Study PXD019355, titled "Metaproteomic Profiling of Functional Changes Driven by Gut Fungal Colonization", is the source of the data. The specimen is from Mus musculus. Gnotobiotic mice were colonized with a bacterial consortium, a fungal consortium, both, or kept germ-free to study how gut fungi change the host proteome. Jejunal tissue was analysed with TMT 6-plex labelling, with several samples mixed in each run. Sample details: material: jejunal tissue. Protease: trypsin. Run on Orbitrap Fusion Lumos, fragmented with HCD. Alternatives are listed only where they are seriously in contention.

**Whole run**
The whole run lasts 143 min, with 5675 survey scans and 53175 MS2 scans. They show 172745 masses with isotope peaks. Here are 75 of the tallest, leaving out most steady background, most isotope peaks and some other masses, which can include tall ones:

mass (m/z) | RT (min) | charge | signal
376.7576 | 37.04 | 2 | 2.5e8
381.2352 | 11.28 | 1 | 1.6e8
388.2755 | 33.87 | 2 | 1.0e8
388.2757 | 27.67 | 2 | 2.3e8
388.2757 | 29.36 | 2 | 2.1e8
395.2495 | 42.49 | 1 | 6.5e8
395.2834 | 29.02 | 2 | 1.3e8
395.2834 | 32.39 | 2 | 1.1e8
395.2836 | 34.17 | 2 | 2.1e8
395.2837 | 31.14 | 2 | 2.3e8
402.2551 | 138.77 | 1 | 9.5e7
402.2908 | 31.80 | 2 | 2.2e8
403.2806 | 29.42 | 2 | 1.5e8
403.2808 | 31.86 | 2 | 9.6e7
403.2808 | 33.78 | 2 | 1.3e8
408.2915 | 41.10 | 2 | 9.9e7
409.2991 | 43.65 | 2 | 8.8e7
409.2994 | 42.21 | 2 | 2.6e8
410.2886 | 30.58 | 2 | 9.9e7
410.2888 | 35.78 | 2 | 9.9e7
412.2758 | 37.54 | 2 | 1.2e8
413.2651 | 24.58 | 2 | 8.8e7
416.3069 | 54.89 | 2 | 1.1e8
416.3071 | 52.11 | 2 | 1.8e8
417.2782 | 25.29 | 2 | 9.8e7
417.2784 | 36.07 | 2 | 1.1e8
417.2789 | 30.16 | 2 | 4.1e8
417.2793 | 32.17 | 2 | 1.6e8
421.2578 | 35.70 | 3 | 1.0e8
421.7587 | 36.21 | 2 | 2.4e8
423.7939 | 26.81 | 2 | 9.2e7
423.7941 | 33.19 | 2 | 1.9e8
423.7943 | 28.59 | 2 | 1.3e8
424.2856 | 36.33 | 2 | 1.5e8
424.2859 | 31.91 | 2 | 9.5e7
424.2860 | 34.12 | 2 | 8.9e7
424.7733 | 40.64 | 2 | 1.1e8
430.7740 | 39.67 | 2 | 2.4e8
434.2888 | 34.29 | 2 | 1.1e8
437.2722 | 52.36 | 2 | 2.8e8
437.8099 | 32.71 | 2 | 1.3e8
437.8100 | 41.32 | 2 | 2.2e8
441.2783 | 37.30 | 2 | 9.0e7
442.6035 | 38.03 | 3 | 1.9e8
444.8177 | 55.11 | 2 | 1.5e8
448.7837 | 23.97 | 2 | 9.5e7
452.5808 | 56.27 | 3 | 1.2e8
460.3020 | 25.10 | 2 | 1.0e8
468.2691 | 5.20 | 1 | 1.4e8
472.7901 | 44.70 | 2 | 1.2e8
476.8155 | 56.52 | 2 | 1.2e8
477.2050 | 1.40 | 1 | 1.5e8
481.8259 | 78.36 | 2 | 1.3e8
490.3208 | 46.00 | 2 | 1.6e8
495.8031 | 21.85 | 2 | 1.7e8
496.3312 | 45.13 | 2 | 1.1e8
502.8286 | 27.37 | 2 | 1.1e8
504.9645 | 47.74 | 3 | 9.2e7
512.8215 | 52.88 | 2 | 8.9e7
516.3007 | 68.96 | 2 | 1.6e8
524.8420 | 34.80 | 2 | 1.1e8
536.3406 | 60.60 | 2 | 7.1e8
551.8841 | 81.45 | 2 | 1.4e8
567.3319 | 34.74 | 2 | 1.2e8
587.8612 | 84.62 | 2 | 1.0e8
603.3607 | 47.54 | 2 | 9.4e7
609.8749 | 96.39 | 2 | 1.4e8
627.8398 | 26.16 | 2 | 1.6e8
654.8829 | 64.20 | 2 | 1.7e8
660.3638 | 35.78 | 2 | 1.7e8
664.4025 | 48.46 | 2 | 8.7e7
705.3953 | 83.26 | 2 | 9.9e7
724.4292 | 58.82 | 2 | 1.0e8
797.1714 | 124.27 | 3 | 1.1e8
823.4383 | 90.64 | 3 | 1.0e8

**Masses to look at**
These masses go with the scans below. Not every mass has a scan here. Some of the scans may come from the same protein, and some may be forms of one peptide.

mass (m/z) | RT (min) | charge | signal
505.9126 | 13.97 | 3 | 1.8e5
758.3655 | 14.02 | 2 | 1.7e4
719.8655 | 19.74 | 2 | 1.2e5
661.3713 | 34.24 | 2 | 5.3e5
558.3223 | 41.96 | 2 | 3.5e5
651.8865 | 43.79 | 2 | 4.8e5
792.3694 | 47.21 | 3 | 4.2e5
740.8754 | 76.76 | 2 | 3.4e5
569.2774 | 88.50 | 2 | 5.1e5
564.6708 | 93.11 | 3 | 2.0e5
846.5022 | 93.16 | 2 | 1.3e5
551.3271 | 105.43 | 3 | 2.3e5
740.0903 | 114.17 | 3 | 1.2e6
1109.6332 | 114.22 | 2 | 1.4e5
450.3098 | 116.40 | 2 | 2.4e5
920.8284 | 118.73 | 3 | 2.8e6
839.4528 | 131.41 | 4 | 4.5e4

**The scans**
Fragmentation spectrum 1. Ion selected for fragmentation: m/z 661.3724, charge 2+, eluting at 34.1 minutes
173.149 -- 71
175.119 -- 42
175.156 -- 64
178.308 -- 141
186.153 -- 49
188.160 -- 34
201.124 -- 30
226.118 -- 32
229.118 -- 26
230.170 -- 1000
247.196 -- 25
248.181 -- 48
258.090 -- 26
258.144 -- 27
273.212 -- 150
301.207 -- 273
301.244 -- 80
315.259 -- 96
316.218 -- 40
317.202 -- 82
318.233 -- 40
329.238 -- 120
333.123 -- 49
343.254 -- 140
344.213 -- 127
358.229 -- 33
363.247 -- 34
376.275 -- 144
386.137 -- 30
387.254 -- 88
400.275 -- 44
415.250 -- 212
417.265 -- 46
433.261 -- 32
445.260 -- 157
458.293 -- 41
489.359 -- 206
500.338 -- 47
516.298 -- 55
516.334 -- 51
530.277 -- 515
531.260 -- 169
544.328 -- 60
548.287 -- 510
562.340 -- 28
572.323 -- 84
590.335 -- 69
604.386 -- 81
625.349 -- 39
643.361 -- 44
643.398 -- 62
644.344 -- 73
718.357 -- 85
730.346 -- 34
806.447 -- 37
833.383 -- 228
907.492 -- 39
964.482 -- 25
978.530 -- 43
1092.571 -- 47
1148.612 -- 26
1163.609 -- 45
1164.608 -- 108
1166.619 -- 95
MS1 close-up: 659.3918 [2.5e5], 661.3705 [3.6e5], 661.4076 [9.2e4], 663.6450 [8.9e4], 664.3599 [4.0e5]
Peak labels:
mz,ion
376.275,y1 +K(tmt)
489.359,y2 +I
604.386,y3 +D
806.447,y5 +SD
907.492,y6 +T
978.530,y7 +A
344.213,b1 +(tmt)-N
415.250,b2 +A
516.298,b3 +T
718.357,b5 +SD
833.383,b6 +D
316.218,a1
387.254,a2
230.170,tag ion
Call: (tmt)-NATSDDIK(tmt)
Estimated probability: 0.99
Source protein: DnaJ homolog subfamily C member 5 (Dnajc5, P60904)

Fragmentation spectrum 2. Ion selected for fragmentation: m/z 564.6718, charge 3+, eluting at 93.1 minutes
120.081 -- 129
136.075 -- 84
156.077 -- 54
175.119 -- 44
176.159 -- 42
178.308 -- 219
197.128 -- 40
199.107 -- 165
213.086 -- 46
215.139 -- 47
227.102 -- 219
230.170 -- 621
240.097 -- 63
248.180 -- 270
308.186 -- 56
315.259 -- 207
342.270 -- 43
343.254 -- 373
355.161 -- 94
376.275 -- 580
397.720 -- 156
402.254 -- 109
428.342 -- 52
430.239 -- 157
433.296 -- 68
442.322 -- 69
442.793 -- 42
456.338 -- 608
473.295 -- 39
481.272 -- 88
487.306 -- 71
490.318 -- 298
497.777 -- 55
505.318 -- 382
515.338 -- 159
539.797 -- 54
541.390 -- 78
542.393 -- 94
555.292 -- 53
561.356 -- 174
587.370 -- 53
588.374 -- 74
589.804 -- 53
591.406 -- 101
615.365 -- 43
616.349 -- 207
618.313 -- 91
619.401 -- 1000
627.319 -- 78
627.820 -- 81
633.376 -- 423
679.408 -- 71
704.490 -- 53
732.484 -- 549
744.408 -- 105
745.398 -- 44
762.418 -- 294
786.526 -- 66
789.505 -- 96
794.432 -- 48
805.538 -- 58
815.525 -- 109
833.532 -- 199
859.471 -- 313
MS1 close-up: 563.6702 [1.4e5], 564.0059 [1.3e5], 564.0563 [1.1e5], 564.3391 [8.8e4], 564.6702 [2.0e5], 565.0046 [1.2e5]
Peak labels:
mz,ion
376.275,y1 +K(tmt)
505.318,y2 +E
633.376,y3 +Q
762.418,y4 +E
859.471,y5 +P
430.239,y5 2+
343.254,b1 +(tmt)-I
456.338,b2 +L
619.401,b3 +Y
732.484,b4 +L
833.532,b5 +T
487.306,y2-H2O
615.365,y3-H2O
616.349,y3-NH3
308.186,y3-H2O 2+
744.408,y4-H2O
745.398,y4-NH3
815.525,b5-H2O
315.259,a1
428.342,a2
591.406,a3
704.490,a4
805.538,a5
197.128,int. LT-H2O
199.107,int. TP
215.139,int. LT
227.102,int. PE
355.161,int. PEQ
136.075,Imm-Y
230.170,tag ion
Call: (tmt)-ILYLTPEQEK(tmt)
Estimated probability: 0.99
Source protein: Eukaryotic peptide chain release factor subunit 1 (Etf1, Q8BWY3)

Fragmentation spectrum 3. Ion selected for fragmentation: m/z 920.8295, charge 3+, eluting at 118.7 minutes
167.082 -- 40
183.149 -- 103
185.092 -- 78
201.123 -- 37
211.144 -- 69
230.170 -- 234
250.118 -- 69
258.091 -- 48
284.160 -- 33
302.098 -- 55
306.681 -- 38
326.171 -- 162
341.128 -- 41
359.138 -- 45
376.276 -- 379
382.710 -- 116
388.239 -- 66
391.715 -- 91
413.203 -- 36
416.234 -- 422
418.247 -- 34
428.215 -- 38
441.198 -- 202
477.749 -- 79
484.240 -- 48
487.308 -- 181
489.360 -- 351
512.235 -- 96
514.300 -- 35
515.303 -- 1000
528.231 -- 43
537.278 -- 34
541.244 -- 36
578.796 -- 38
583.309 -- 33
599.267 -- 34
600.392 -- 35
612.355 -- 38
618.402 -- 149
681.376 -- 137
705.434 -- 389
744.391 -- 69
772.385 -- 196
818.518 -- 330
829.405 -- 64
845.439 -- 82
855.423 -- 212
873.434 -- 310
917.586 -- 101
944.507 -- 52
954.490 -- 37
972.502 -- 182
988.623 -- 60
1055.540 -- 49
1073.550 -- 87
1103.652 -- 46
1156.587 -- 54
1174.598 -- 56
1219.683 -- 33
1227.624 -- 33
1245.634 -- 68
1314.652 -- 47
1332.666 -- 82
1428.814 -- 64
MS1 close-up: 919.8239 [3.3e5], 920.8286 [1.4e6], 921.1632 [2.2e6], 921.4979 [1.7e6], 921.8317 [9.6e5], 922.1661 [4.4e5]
Peak labels:
mz,ion
376.276,y1 +K(tmt)
489.360,y2 +L
618.402,y3 +E
705.434,y4 +S
818.518,y5 +L
917.586,y6 +V
988.623,y7 +A
1103.652,y8 +D
1428.814,y11 +PLD
416.234,b2 +(tmt)-GE
515.303,b3 +V
612.355,b4 +P
772.385,b5 +C(cam)
873.434,b6 +T
972.502,b7 +V
1073.550,b8 +T
1174.598,b9 +T
1245.634,b10 +A
1332.666,b11 +S
600.392,y3-H2O
855.423,b6-H2O
954.490,b7-H2O
1055.540,b8-H2O
1156.587,b9-H2O
1227.624,b10-H2O
1314.652,b11-H2O
388.239,a2
487.308,a3
744.391,a5
845.439,a6
944.507,a7
167.082,int. SP-H2O
183.149,int. PL-CO
185.092,int. SP
201.123,int. TV
211.144,int. PL
258.091,int. PC(cam)
302.098,int. DDA
326.171,int. EVP
341.128,int. PC(cam)T-H2O
359.138,int. PC(cam)T
413.203,int. SPLD
441.198,int. PLDD
512.235,int. PLDDA
230.170,tag ion
Call: (tmt)-GEVPC(cam)TVTTASPLDDAVLSELK(tmt)
Estimated probability: 0.99
Source protein: ATP synthase peripheral stalk subunit OSCP, mitochondrial (Atp5po, Q9DB20)

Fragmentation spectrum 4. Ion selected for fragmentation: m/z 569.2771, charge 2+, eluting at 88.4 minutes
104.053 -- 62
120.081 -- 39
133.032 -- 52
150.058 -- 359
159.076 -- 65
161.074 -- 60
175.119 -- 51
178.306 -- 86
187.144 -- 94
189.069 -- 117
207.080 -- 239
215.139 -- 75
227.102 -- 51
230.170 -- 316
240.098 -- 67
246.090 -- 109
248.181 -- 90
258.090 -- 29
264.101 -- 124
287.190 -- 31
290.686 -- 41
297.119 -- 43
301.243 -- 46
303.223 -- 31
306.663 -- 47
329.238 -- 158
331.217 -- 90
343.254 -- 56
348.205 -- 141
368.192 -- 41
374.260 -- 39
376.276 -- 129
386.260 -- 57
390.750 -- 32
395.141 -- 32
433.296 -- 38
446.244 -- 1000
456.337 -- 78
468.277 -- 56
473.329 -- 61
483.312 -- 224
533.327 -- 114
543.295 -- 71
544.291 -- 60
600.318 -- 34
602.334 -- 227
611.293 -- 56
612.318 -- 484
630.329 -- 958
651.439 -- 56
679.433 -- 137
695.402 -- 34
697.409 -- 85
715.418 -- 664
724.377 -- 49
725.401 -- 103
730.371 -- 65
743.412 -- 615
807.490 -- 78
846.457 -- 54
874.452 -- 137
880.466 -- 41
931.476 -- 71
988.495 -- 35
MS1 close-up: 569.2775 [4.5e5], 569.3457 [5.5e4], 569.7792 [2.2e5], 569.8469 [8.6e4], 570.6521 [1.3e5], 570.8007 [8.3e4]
Peak labels:
mz,ion
150.058,y1 +M
207.080,y2 +G
264.101,y3 +G
395.141,y4 +M
331.217,b1 +(tmt)-T
446.244,b2 +D
543.295,b3 +P
630.329,b4 +S
743.412,b5 +I
874.452,b6 +M
931.476,b7 +G
988.495,b8 +G
189.069,y2-H2O
246.090,y3-H2O
612.318,b4-H2O
725.401,b5-H2O
303.223,a1
602.334,a4
715.418,a5
846.457,a6
104.053,Imm-M
230.170,tag ion
Call: (tmt)-TDPSIMGGM
Estimated probability: 0.99
Source protein: ATP synthase peripheral stalk subunit OSCP, mitochondrial (Atp5po, Q9DB20)

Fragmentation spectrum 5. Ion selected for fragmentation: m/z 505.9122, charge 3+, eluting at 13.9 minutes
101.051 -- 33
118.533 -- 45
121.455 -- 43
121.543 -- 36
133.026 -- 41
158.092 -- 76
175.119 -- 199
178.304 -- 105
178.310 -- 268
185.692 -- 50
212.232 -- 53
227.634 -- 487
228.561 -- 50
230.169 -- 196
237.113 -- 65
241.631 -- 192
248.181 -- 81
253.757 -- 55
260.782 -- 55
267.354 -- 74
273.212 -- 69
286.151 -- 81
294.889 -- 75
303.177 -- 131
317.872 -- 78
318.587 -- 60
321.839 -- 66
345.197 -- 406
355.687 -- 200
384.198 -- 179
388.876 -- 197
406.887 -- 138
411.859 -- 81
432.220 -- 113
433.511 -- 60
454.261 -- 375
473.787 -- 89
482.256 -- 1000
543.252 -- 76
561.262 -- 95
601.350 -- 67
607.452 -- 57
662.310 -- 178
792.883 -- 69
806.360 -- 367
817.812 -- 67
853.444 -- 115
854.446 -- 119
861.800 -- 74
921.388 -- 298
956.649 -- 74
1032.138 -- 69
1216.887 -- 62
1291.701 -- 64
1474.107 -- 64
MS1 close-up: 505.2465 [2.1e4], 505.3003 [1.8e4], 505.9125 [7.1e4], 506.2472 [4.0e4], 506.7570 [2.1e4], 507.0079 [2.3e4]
Peak labels:
mz,ion
175.119,y1 +R
303.177,y2 +Q
432.220,y3 +E
561.262,y4 +E
662.310,y5 +T
806.360,y7 +GS
921.388,y8 +D
345.197,b1 +(tmt)-D
482.256,b2 +H
241.631,b2 2+
355.687,b4 2+ +LD
384.198,b5 2+ +G
158.092,y1-NH3
286.151,y2-NH3
543.252,y4-H2O
454.261,a2
230.169,tag ion
Call: (tmt)-DHLDGSTEEQR
Estimated probability: 0.99
Source protein: Isoform 1 of Harmonin (Ush1c, Q9ES64-3) (or a close relative)

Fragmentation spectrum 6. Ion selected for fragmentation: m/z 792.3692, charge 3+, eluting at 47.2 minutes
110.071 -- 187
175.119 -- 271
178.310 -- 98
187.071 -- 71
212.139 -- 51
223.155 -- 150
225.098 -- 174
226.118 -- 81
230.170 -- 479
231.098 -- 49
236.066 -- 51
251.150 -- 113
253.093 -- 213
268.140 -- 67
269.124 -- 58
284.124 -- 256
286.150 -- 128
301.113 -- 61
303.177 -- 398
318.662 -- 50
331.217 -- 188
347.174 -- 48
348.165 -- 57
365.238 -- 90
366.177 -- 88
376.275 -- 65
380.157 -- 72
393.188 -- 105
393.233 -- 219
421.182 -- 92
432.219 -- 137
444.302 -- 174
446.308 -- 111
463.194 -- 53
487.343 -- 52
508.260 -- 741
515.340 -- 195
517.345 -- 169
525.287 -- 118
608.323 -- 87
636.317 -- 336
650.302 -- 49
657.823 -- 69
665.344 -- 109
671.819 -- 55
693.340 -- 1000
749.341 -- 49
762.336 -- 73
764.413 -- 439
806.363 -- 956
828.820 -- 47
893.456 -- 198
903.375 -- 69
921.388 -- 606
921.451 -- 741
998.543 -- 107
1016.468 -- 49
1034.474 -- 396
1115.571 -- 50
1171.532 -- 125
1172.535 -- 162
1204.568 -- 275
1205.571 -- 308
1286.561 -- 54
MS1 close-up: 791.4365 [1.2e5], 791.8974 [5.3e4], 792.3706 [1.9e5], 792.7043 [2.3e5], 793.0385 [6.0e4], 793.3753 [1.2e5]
Relative to scan 5, this peptide measures about 859.37 Da heavier. Shared peaks include scan 5's y1, y2, y3, y7 and y8. Moved by the same mass: that scan's b1 to 1204.568 (b9 here).
Peak labels:
mz,ion
175.119,y1 +R
303.177,y2 +Q
432.219,y3 +E
749.341,y6 +STE
806.363,y7 +G
921.388,y8 +D
1034.474,y9 +L
1171.532,y10 +H
1286.561,y11 +D
393.233,b1 +(tmt)-Y
508.260,b2 +D
636.317,b3 +Q
693.340,b4 +G
921.451,b6 +VE
1204.568,b9 +PAD
286.150,y2-NH3
903.375,y8-H2O
1016.468,y9-H2O
365.238,a1
608.323,a3
665.344,a4
893.456,a6
187.071,int. AD
223.155,int. HL-CO
225.098,int. DH-CO
231.098,int. TE
251.150,int. HL
253.093,int. DH
284.124,int. PAD
301.113,int. DQG
366.177,int. DHL
421.182,int. PADH
110.071,Imm-H
230.170,tag ion
1172.535,y10 isotope
1205.571,b9 isotope
Call: (tmt)-YDQGVEPADHLDGSTEEQR
Estimated probability: 0.99
Source protein: Isoform 1 of Harmonin (Ush1c, Q9ES64-3) (or a close relative)

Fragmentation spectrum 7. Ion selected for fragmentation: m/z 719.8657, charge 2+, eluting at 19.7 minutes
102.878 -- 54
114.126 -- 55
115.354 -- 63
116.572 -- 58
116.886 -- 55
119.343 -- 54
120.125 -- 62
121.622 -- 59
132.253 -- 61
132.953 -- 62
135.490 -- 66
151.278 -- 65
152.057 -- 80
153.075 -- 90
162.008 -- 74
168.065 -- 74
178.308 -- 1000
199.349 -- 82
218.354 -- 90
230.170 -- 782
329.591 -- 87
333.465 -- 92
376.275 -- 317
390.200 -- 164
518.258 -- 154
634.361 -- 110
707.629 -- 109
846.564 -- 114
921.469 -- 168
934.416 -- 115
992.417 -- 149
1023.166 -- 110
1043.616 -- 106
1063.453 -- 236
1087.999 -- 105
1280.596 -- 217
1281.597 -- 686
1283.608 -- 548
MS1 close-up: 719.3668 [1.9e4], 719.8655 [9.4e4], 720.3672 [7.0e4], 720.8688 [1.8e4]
Peak labels:
mz,ion
376.275,y1 +K(tmt)
634.361,y3 +EE
921.469,y6 +GTE
390.200,b1 +(tmt)-C(cam)
518.258,b2 +Q
934.416,b6
1063.453,b7 +E
230.170,tag ion
Call: (tmt)-C(cam)QGTEEEK(tmt)
Estimated probability: 0.98
Source protein: Eukaryotic peptide chain release factor subunit 1 (Etf1, Q8BWY3)

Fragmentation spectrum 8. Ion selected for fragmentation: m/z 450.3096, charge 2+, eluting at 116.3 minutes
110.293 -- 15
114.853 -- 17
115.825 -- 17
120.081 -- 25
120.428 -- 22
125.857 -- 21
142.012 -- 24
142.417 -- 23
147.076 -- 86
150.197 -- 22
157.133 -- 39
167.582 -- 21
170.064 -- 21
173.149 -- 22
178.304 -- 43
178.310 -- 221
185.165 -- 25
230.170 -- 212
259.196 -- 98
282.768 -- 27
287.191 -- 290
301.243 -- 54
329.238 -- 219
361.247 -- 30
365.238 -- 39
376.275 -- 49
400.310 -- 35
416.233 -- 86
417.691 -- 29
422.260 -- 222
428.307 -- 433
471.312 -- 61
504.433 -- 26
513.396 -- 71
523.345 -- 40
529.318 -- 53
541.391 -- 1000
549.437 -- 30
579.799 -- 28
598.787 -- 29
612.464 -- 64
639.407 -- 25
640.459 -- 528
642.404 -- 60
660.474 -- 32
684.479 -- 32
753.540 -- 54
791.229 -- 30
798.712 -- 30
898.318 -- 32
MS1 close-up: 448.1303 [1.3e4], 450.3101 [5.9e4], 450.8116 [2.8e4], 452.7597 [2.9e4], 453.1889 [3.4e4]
Peak labels:
mz,ion
147.076,y2 +AG
329.238,b1 +(tmt)-V
428.307,b2 +V
541.391,b3 +L
640.459,b4 +V
753.540,b5 +L
301.243,a1
400.310,a2
513.396,a3
612.464,a4
230.170,tag ion
Call: (tmt)-VVLVLAG
Estimated probability: 0.90
Source protein: Large ribosomal subunit protein eL27 (Rpl27, P61358)

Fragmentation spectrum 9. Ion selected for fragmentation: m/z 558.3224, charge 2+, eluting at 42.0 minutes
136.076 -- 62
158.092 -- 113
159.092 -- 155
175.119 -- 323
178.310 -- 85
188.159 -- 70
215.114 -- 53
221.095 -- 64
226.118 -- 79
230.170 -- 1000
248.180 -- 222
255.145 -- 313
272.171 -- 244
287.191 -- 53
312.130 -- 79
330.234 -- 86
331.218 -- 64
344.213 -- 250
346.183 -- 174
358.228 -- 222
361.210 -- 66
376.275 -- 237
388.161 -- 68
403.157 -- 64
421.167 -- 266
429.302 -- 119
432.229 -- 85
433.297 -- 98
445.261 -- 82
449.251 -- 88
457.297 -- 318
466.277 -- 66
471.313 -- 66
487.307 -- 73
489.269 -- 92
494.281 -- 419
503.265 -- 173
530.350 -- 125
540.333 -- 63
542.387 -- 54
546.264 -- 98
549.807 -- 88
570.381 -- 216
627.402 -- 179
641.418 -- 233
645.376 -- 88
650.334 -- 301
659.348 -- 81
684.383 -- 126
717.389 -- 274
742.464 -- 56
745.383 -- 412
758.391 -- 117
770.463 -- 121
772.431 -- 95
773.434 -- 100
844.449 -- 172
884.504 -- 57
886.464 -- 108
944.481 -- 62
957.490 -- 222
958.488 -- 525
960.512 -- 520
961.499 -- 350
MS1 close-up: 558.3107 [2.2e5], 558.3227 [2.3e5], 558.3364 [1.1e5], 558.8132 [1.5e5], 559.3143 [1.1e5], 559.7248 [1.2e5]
Peak labels:
mz,ion
175.119,y1 +R
346.183,y3 +NG
546.264,y5 +AE
659.348,y6 +L
772.431,y7 +L
344.213,b1 +(tmt)-N
457.297,b2 +L
570.381,b3 +L
641.418,b4 +A
770.463,b5 +E
884.504,b6 +N
158.092,y1-NH3
215.114,y2-NH3
429.302,a2
542.387,a3
742.464,a5
549.807,prec-NH3 2+
230.170,tag ion
Call: (tmt)-NLLAENGR
Estimated probability: 0.99
Source protein: ATP synthase peripheral stalk subunit OSCP, mitochondrial (Atp5po, Q9DB20)

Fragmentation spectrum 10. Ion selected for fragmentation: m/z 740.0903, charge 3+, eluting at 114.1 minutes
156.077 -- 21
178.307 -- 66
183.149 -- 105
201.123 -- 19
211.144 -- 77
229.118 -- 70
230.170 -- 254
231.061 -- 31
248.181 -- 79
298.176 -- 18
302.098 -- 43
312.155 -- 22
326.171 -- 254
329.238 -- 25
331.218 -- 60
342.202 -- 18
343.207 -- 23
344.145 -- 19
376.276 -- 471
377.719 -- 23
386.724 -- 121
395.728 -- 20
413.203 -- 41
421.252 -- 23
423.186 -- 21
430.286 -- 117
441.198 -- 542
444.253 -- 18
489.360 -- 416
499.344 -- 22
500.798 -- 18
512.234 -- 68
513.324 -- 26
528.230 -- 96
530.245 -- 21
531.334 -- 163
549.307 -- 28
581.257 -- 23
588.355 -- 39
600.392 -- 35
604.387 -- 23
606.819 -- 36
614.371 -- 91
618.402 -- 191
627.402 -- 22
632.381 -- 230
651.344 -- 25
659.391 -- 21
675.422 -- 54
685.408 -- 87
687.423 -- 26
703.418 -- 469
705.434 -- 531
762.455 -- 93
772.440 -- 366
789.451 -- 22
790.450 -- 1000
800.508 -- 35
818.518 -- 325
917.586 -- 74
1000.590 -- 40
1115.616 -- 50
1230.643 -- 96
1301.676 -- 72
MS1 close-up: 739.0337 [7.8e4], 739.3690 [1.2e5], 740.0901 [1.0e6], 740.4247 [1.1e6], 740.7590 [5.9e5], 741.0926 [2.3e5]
Compared with scan 3, the neutral mass is about 542.22 Da lighter. The peaks in common include that scan's y1, y2, y3, y4, y5 and y6. Moved by the same mass: scan 3's b6 to 331.218 (b1 here), b7 to 430.286 (b2 here), b8 to 531.334 (b3 here), b9 to 632.381 (b4 here), b10 to 703.418 (b5 here).
Peak labels:
mz,ion
376.276,y1 +K(tmt)
489.360,y2 +L
618.402,y3 +E
705.434,y4 +S
818.518,y5 +L
917.586,y6 +V
331.218,b1 +(tmt)-T
430.286,b2 +V
531.334,b3 +T
632.381,b4 +T
703.418,b5 +A
790.450,b6 +S
1000.590,b8 +PL
1115.616,b9 +D
1230.643,b10 +D
1301.676,b11 +A
600.392,y3-H2O
687.423,y4-H2O
800.508,y5-H2O
513.324,b3-H2O
614.371,b4-H2O
685.408,b5-H2O
772.440,b6-H2O
604.387,a4
675.422,a5
762.455,a6
183.149,int. PL-CO
201.123,int. VT
211.144,int. PL
229.118,int. LD
231.061,int. DD
298.176,int. SPL
302.098,int. DDA
326.171,int. PLD
344.145,int. LDD
413.203,int. SPLD
441.198,int. PLDD
512.234,int. PLDDA
230.170,tag ion
Call: (tmt)-TVTTASPLDDAVLSELK(tmt)
Estimated probability: 0.99
Source protein: ATP synthase peripheral stalk subunit OSCP, mitochondrial (Atp5po, Q9DB20)

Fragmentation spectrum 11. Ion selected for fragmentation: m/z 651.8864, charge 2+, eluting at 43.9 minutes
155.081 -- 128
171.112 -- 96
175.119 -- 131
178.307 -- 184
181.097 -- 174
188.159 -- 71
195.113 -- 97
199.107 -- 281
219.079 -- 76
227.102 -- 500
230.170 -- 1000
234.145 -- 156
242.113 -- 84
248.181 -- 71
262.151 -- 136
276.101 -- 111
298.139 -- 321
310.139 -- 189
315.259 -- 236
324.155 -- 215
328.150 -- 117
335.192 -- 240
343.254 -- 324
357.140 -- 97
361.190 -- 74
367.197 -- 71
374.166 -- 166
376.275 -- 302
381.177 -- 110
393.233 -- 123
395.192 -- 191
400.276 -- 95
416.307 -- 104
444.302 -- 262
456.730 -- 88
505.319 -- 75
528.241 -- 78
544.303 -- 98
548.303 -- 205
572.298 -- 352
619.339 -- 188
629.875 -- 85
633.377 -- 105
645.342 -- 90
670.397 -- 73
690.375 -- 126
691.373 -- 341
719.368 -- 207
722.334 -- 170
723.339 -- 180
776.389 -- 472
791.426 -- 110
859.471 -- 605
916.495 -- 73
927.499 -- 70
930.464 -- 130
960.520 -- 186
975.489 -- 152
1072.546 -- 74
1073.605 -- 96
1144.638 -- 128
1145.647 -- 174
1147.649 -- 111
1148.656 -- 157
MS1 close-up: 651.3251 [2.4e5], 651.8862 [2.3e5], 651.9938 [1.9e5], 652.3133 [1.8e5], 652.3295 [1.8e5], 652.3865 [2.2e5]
Compared with scan 2, this peptide measures about 389.24 Da lighter. The peaks in common include that scan's b1, y1, y2, y3 and y5. Shifted by that mass: that scan's b5 to 444.302 (b2 here).
Peak labels:
mz,ion
376.275,y1 +K(tmt)
505.319,y2 +E
633.377,y3 +Q
859.471,y5 +PE
960.520,y6 +T
343.254,b1 +(tmt)-L
444.302,b2 +T
670.397,b4 +PE
927.499,b6 +QE
315.259,a1
416.307,a2
310.139,int. TPE-H2O
328.150,int. TPE
230.170,tag ion
Call: (tmt)-LTPEQEK(tmt)
Estimated probability: 0.95
Source protein: Eukaryotic peptide chain release factor subunit 1 (Etf1, Q8BWY3)

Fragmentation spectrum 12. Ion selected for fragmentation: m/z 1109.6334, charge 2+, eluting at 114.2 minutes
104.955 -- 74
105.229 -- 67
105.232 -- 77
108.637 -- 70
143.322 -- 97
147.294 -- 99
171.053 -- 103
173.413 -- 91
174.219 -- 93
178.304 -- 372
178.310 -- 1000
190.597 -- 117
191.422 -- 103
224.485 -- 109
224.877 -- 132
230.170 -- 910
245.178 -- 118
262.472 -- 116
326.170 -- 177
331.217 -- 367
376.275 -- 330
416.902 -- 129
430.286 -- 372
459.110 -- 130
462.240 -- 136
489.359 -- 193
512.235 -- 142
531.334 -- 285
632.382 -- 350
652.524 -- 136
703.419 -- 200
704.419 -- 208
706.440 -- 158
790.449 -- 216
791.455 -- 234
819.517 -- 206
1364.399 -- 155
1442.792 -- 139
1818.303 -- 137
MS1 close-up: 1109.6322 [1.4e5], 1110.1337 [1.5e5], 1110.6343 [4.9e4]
The same neutral mass as scan 10, at another charge and at about the same time. Shared peaks include scan 10's b1, b2, b3, b4, b5, b6, y1 and y2.
Peak labels:
mz,ion
376.275,y1 +K(tmt)
489.359,y2 +L
331.217,b1 +(tmt)-T
430.286,b2 +V
531.334,b3 +T
632.382,b4 +T
703.419,b5 +A
790.449,b6 +S
326.170,int. PLD
512.235,int. PLDDA
230.170,tag ion
Call: (tmt)-TVTTASPLDDAVLSELK(tmt)
Estimated probability: 0.99
Source protein: ATP synthase peripheral stalk subunit OSCP, mitochondrial (Atp5po, Q9DB20)

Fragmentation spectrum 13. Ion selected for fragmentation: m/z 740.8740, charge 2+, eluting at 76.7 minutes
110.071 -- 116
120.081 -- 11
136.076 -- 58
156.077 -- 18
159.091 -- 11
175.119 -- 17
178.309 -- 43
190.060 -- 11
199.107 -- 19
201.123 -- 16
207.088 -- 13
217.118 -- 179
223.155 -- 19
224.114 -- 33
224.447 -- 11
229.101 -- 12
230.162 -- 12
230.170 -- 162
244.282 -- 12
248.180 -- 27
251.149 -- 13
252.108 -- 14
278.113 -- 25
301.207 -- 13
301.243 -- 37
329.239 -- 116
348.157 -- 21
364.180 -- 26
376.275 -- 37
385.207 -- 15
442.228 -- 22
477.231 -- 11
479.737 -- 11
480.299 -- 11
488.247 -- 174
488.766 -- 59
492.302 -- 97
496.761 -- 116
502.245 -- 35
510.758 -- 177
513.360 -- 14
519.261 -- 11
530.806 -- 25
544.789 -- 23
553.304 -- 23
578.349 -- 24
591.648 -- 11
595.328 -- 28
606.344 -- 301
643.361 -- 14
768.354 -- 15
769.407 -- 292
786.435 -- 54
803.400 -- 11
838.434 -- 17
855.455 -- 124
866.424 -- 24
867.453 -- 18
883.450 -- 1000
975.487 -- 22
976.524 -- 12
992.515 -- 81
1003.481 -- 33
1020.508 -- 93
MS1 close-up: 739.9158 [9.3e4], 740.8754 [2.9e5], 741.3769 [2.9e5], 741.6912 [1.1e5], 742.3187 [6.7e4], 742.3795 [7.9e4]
Peak labels:
mz,ion
217.118,y2 +PT
348.157,y3 +M
329.239,b1 +(tmt)-V
492.302,b2 +Y
606.344,b3 +N
769.407,b4 +Y
883.450,b5 +N
1020.508,b6 +H
510.758,b6 2+
199.107,y2-H2O
866.424,b5-NH3
1003.481,b6-NH3
502.245,b6-NH3 2+
301.243,a1
578.349,a3
855.455,a5
992.515,a6
223.155,int. HL-CO
224.114,int. NH-CO
229.101,int. MP
251.149,int. HL
252.108,int. NH
278.113,int. YN
110.071,Imm-H
136.076,Imm-Y
230.170,tag ion
Call: (tmt)-VYNYNHLMPT
Estimated probability: 0.99
Source protein: Large ribosomal subunit protein eL27 (Rpl27, P61358)

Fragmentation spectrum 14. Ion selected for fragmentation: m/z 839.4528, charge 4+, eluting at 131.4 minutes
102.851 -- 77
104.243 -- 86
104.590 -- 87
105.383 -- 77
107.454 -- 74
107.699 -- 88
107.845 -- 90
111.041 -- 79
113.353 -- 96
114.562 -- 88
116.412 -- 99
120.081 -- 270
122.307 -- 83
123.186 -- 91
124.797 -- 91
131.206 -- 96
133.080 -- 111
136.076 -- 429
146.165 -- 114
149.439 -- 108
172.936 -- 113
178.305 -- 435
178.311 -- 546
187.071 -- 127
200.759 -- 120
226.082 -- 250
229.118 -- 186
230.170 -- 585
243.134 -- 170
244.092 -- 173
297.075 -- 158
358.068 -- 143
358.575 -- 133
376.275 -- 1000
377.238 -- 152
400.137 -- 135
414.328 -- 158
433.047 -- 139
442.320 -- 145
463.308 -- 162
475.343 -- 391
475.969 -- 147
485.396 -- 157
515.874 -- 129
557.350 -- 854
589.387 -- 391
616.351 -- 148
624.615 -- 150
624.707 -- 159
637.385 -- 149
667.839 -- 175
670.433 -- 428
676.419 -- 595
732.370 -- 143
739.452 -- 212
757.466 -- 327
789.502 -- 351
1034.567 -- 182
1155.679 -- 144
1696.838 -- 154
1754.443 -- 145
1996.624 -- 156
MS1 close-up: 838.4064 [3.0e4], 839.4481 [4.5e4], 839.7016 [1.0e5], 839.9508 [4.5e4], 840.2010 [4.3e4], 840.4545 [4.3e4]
Peak labels:
mz,ion
376.275,y1 +K(tmt)
475.343,y2 +V
589.387,y3 +N
676.419,y4 +S
789.502,y5 +L
442.320,b2 +(tmt)-LV
557.350,b3 +D
670.433,b4 +I
757.466,b5 +S
1034.567,b8 +YGG
739.452,b5-H2O
414.328,a2
187.071,int. GE
226.082,int. EN-H2O
229.118,int. DI
243.134,int. IE
244.092,int. EN
120.081,Imm-F
136.076,Imm-Y
230.170,tag ion
Call: (tmt)-LVDISYGGENGFNQAIELSTEVLSNVK(tmt)
Estimated probability: 0.90
Source protein: Eukaryotic peptide chain release factor subunit 1 (Etf1, Q8BWY3)

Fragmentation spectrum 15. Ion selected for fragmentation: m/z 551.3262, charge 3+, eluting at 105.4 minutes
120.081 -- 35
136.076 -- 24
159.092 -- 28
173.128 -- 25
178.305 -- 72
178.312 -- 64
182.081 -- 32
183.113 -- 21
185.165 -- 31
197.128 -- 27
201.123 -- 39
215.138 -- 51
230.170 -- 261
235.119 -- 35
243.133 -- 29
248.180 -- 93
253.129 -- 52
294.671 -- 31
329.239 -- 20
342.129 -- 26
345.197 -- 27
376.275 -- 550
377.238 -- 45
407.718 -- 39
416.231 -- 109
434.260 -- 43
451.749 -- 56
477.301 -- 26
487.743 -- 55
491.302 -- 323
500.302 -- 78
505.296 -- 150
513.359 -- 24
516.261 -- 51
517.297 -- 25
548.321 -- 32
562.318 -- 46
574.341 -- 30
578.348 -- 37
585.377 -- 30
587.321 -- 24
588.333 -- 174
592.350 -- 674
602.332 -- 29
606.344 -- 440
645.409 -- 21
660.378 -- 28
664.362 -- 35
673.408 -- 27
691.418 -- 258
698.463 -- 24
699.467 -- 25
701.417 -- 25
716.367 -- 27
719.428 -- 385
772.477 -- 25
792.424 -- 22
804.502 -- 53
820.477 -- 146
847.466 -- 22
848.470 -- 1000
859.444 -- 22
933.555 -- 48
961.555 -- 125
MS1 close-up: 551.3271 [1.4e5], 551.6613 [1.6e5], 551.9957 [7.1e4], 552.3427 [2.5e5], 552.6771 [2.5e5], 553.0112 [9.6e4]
Peak labels:
mz,ion
376.275,y1 +K(tmt)
491.302,y2 +D
592.350,y3 +T
691.418,y4 +V
804.502,y5 +I
574.341,y8 2+ +TLE
377.238,b1 +(tmt)-F
434.260,b2 +G
505.296,b3 +A
606.344,b4 +T
719.428,b5 +L
848.470,b6 +E
961.555,b7 +I
673.408,y4-H2O
588.333,b4-H2O
701.417,b5-H2O
477.301,a3
578.348,a4
820.477,a6
933.555,a7
173.128,int. VT-CO
183.113,int. VT-H2O
197.128,int. TL-H2O
201.123,int. VT
215.138,int. TL
243.133,int. LE
120.081,Imm-F
230.170,tag ion
Call: (tmt)-FGATLEIVTDK(tmt)
Estimated probability: 0.99
Source protein: Eukaryotic peptide chain release factor subunit 1 (Etf1, Q8BWY3)

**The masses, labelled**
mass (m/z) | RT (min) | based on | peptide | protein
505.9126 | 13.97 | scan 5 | (tmt)-DHLDGSTEEQR | Ush1c (or a close relative)
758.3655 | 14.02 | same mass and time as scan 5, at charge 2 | (tmt)-DHLDGSTEEQR | Ush1c (or a close relative)
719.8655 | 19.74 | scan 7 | (tmt)-C(cam)QGTEEEK(tmt) | Etf1
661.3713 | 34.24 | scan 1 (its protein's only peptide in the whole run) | (tmt)-NATSDDIK(tmt) | Dnajc5 (rests on one peptide)
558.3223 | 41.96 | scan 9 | (tmt)-NLLAENGR | Atp5po
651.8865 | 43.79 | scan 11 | (tmt)-LTPEQEK(tmt) | Etf1
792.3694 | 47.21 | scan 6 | (tmt)-YDQGVEPADHLDGSTEEQR | Ush1c (or a close relative)
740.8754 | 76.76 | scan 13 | (tmt)-VYNYNHLMPT | Rpl27
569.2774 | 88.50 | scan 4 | (tmt)-TDPSIMGGM | Atp5po
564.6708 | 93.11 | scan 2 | (tmt)-ILYLTPEQEK(tmt) | Etf1
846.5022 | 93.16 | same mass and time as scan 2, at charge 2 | (tmt)-ILYLTPEQEK(tmt) | Etf1
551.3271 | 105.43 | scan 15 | (tmt)-FGATLEIVTDK(tmt) | Etf1
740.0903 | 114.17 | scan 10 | (tmt)-TVTTASPLDDAVLSELK(tmt) | Atp5po
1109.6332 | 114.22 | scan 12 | (tmt)-TVTTASPLDDAVLSELK(tmt) | Atp5po
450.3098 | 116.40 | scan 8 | (tmt)-VVLVLAG | Rpl27
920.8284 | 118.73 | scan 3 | (tmt)-GEVPC(cam)TVTTASPLDDAVLSELK(tmt) | Atp5po
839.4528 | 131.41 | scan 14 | (tmt)-LVDISYGGENGFNQAIELSTEVLSNVK(tmt) | Etf1

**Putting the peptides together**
- Scans 2, 7, 11, 14 and 15: 5 peptides of Eukaryotic peptide chain release factor subunit 1 (Etf1, Q8BWY3). These scans cover residues 253-279, 335-352 and 385-395 of its 437 residues.
- Scans 3, 4, 9, 10 and 12: 4 peptides of ATP synthase peripheral stalk subunit OSCP, mitochondrial (Atp5po, Q9DB20). These scans cover residues 110-117, 137-158 and 177-185 of its 213 residues.
- Scans 5 and 6: 2 peptides of Isoform 1 of Harmonin (Ush1c, Q9ES64-3). These scans cover residues 404-422 of its 606 residues. Each could also come from a close relative.
- Scans 8 and 13: 2 peptides of Large ribosomal subunit protein eL27 (Rpl27, P61358). These scans cover residues 10-16 and 74-83 of its 136 residues.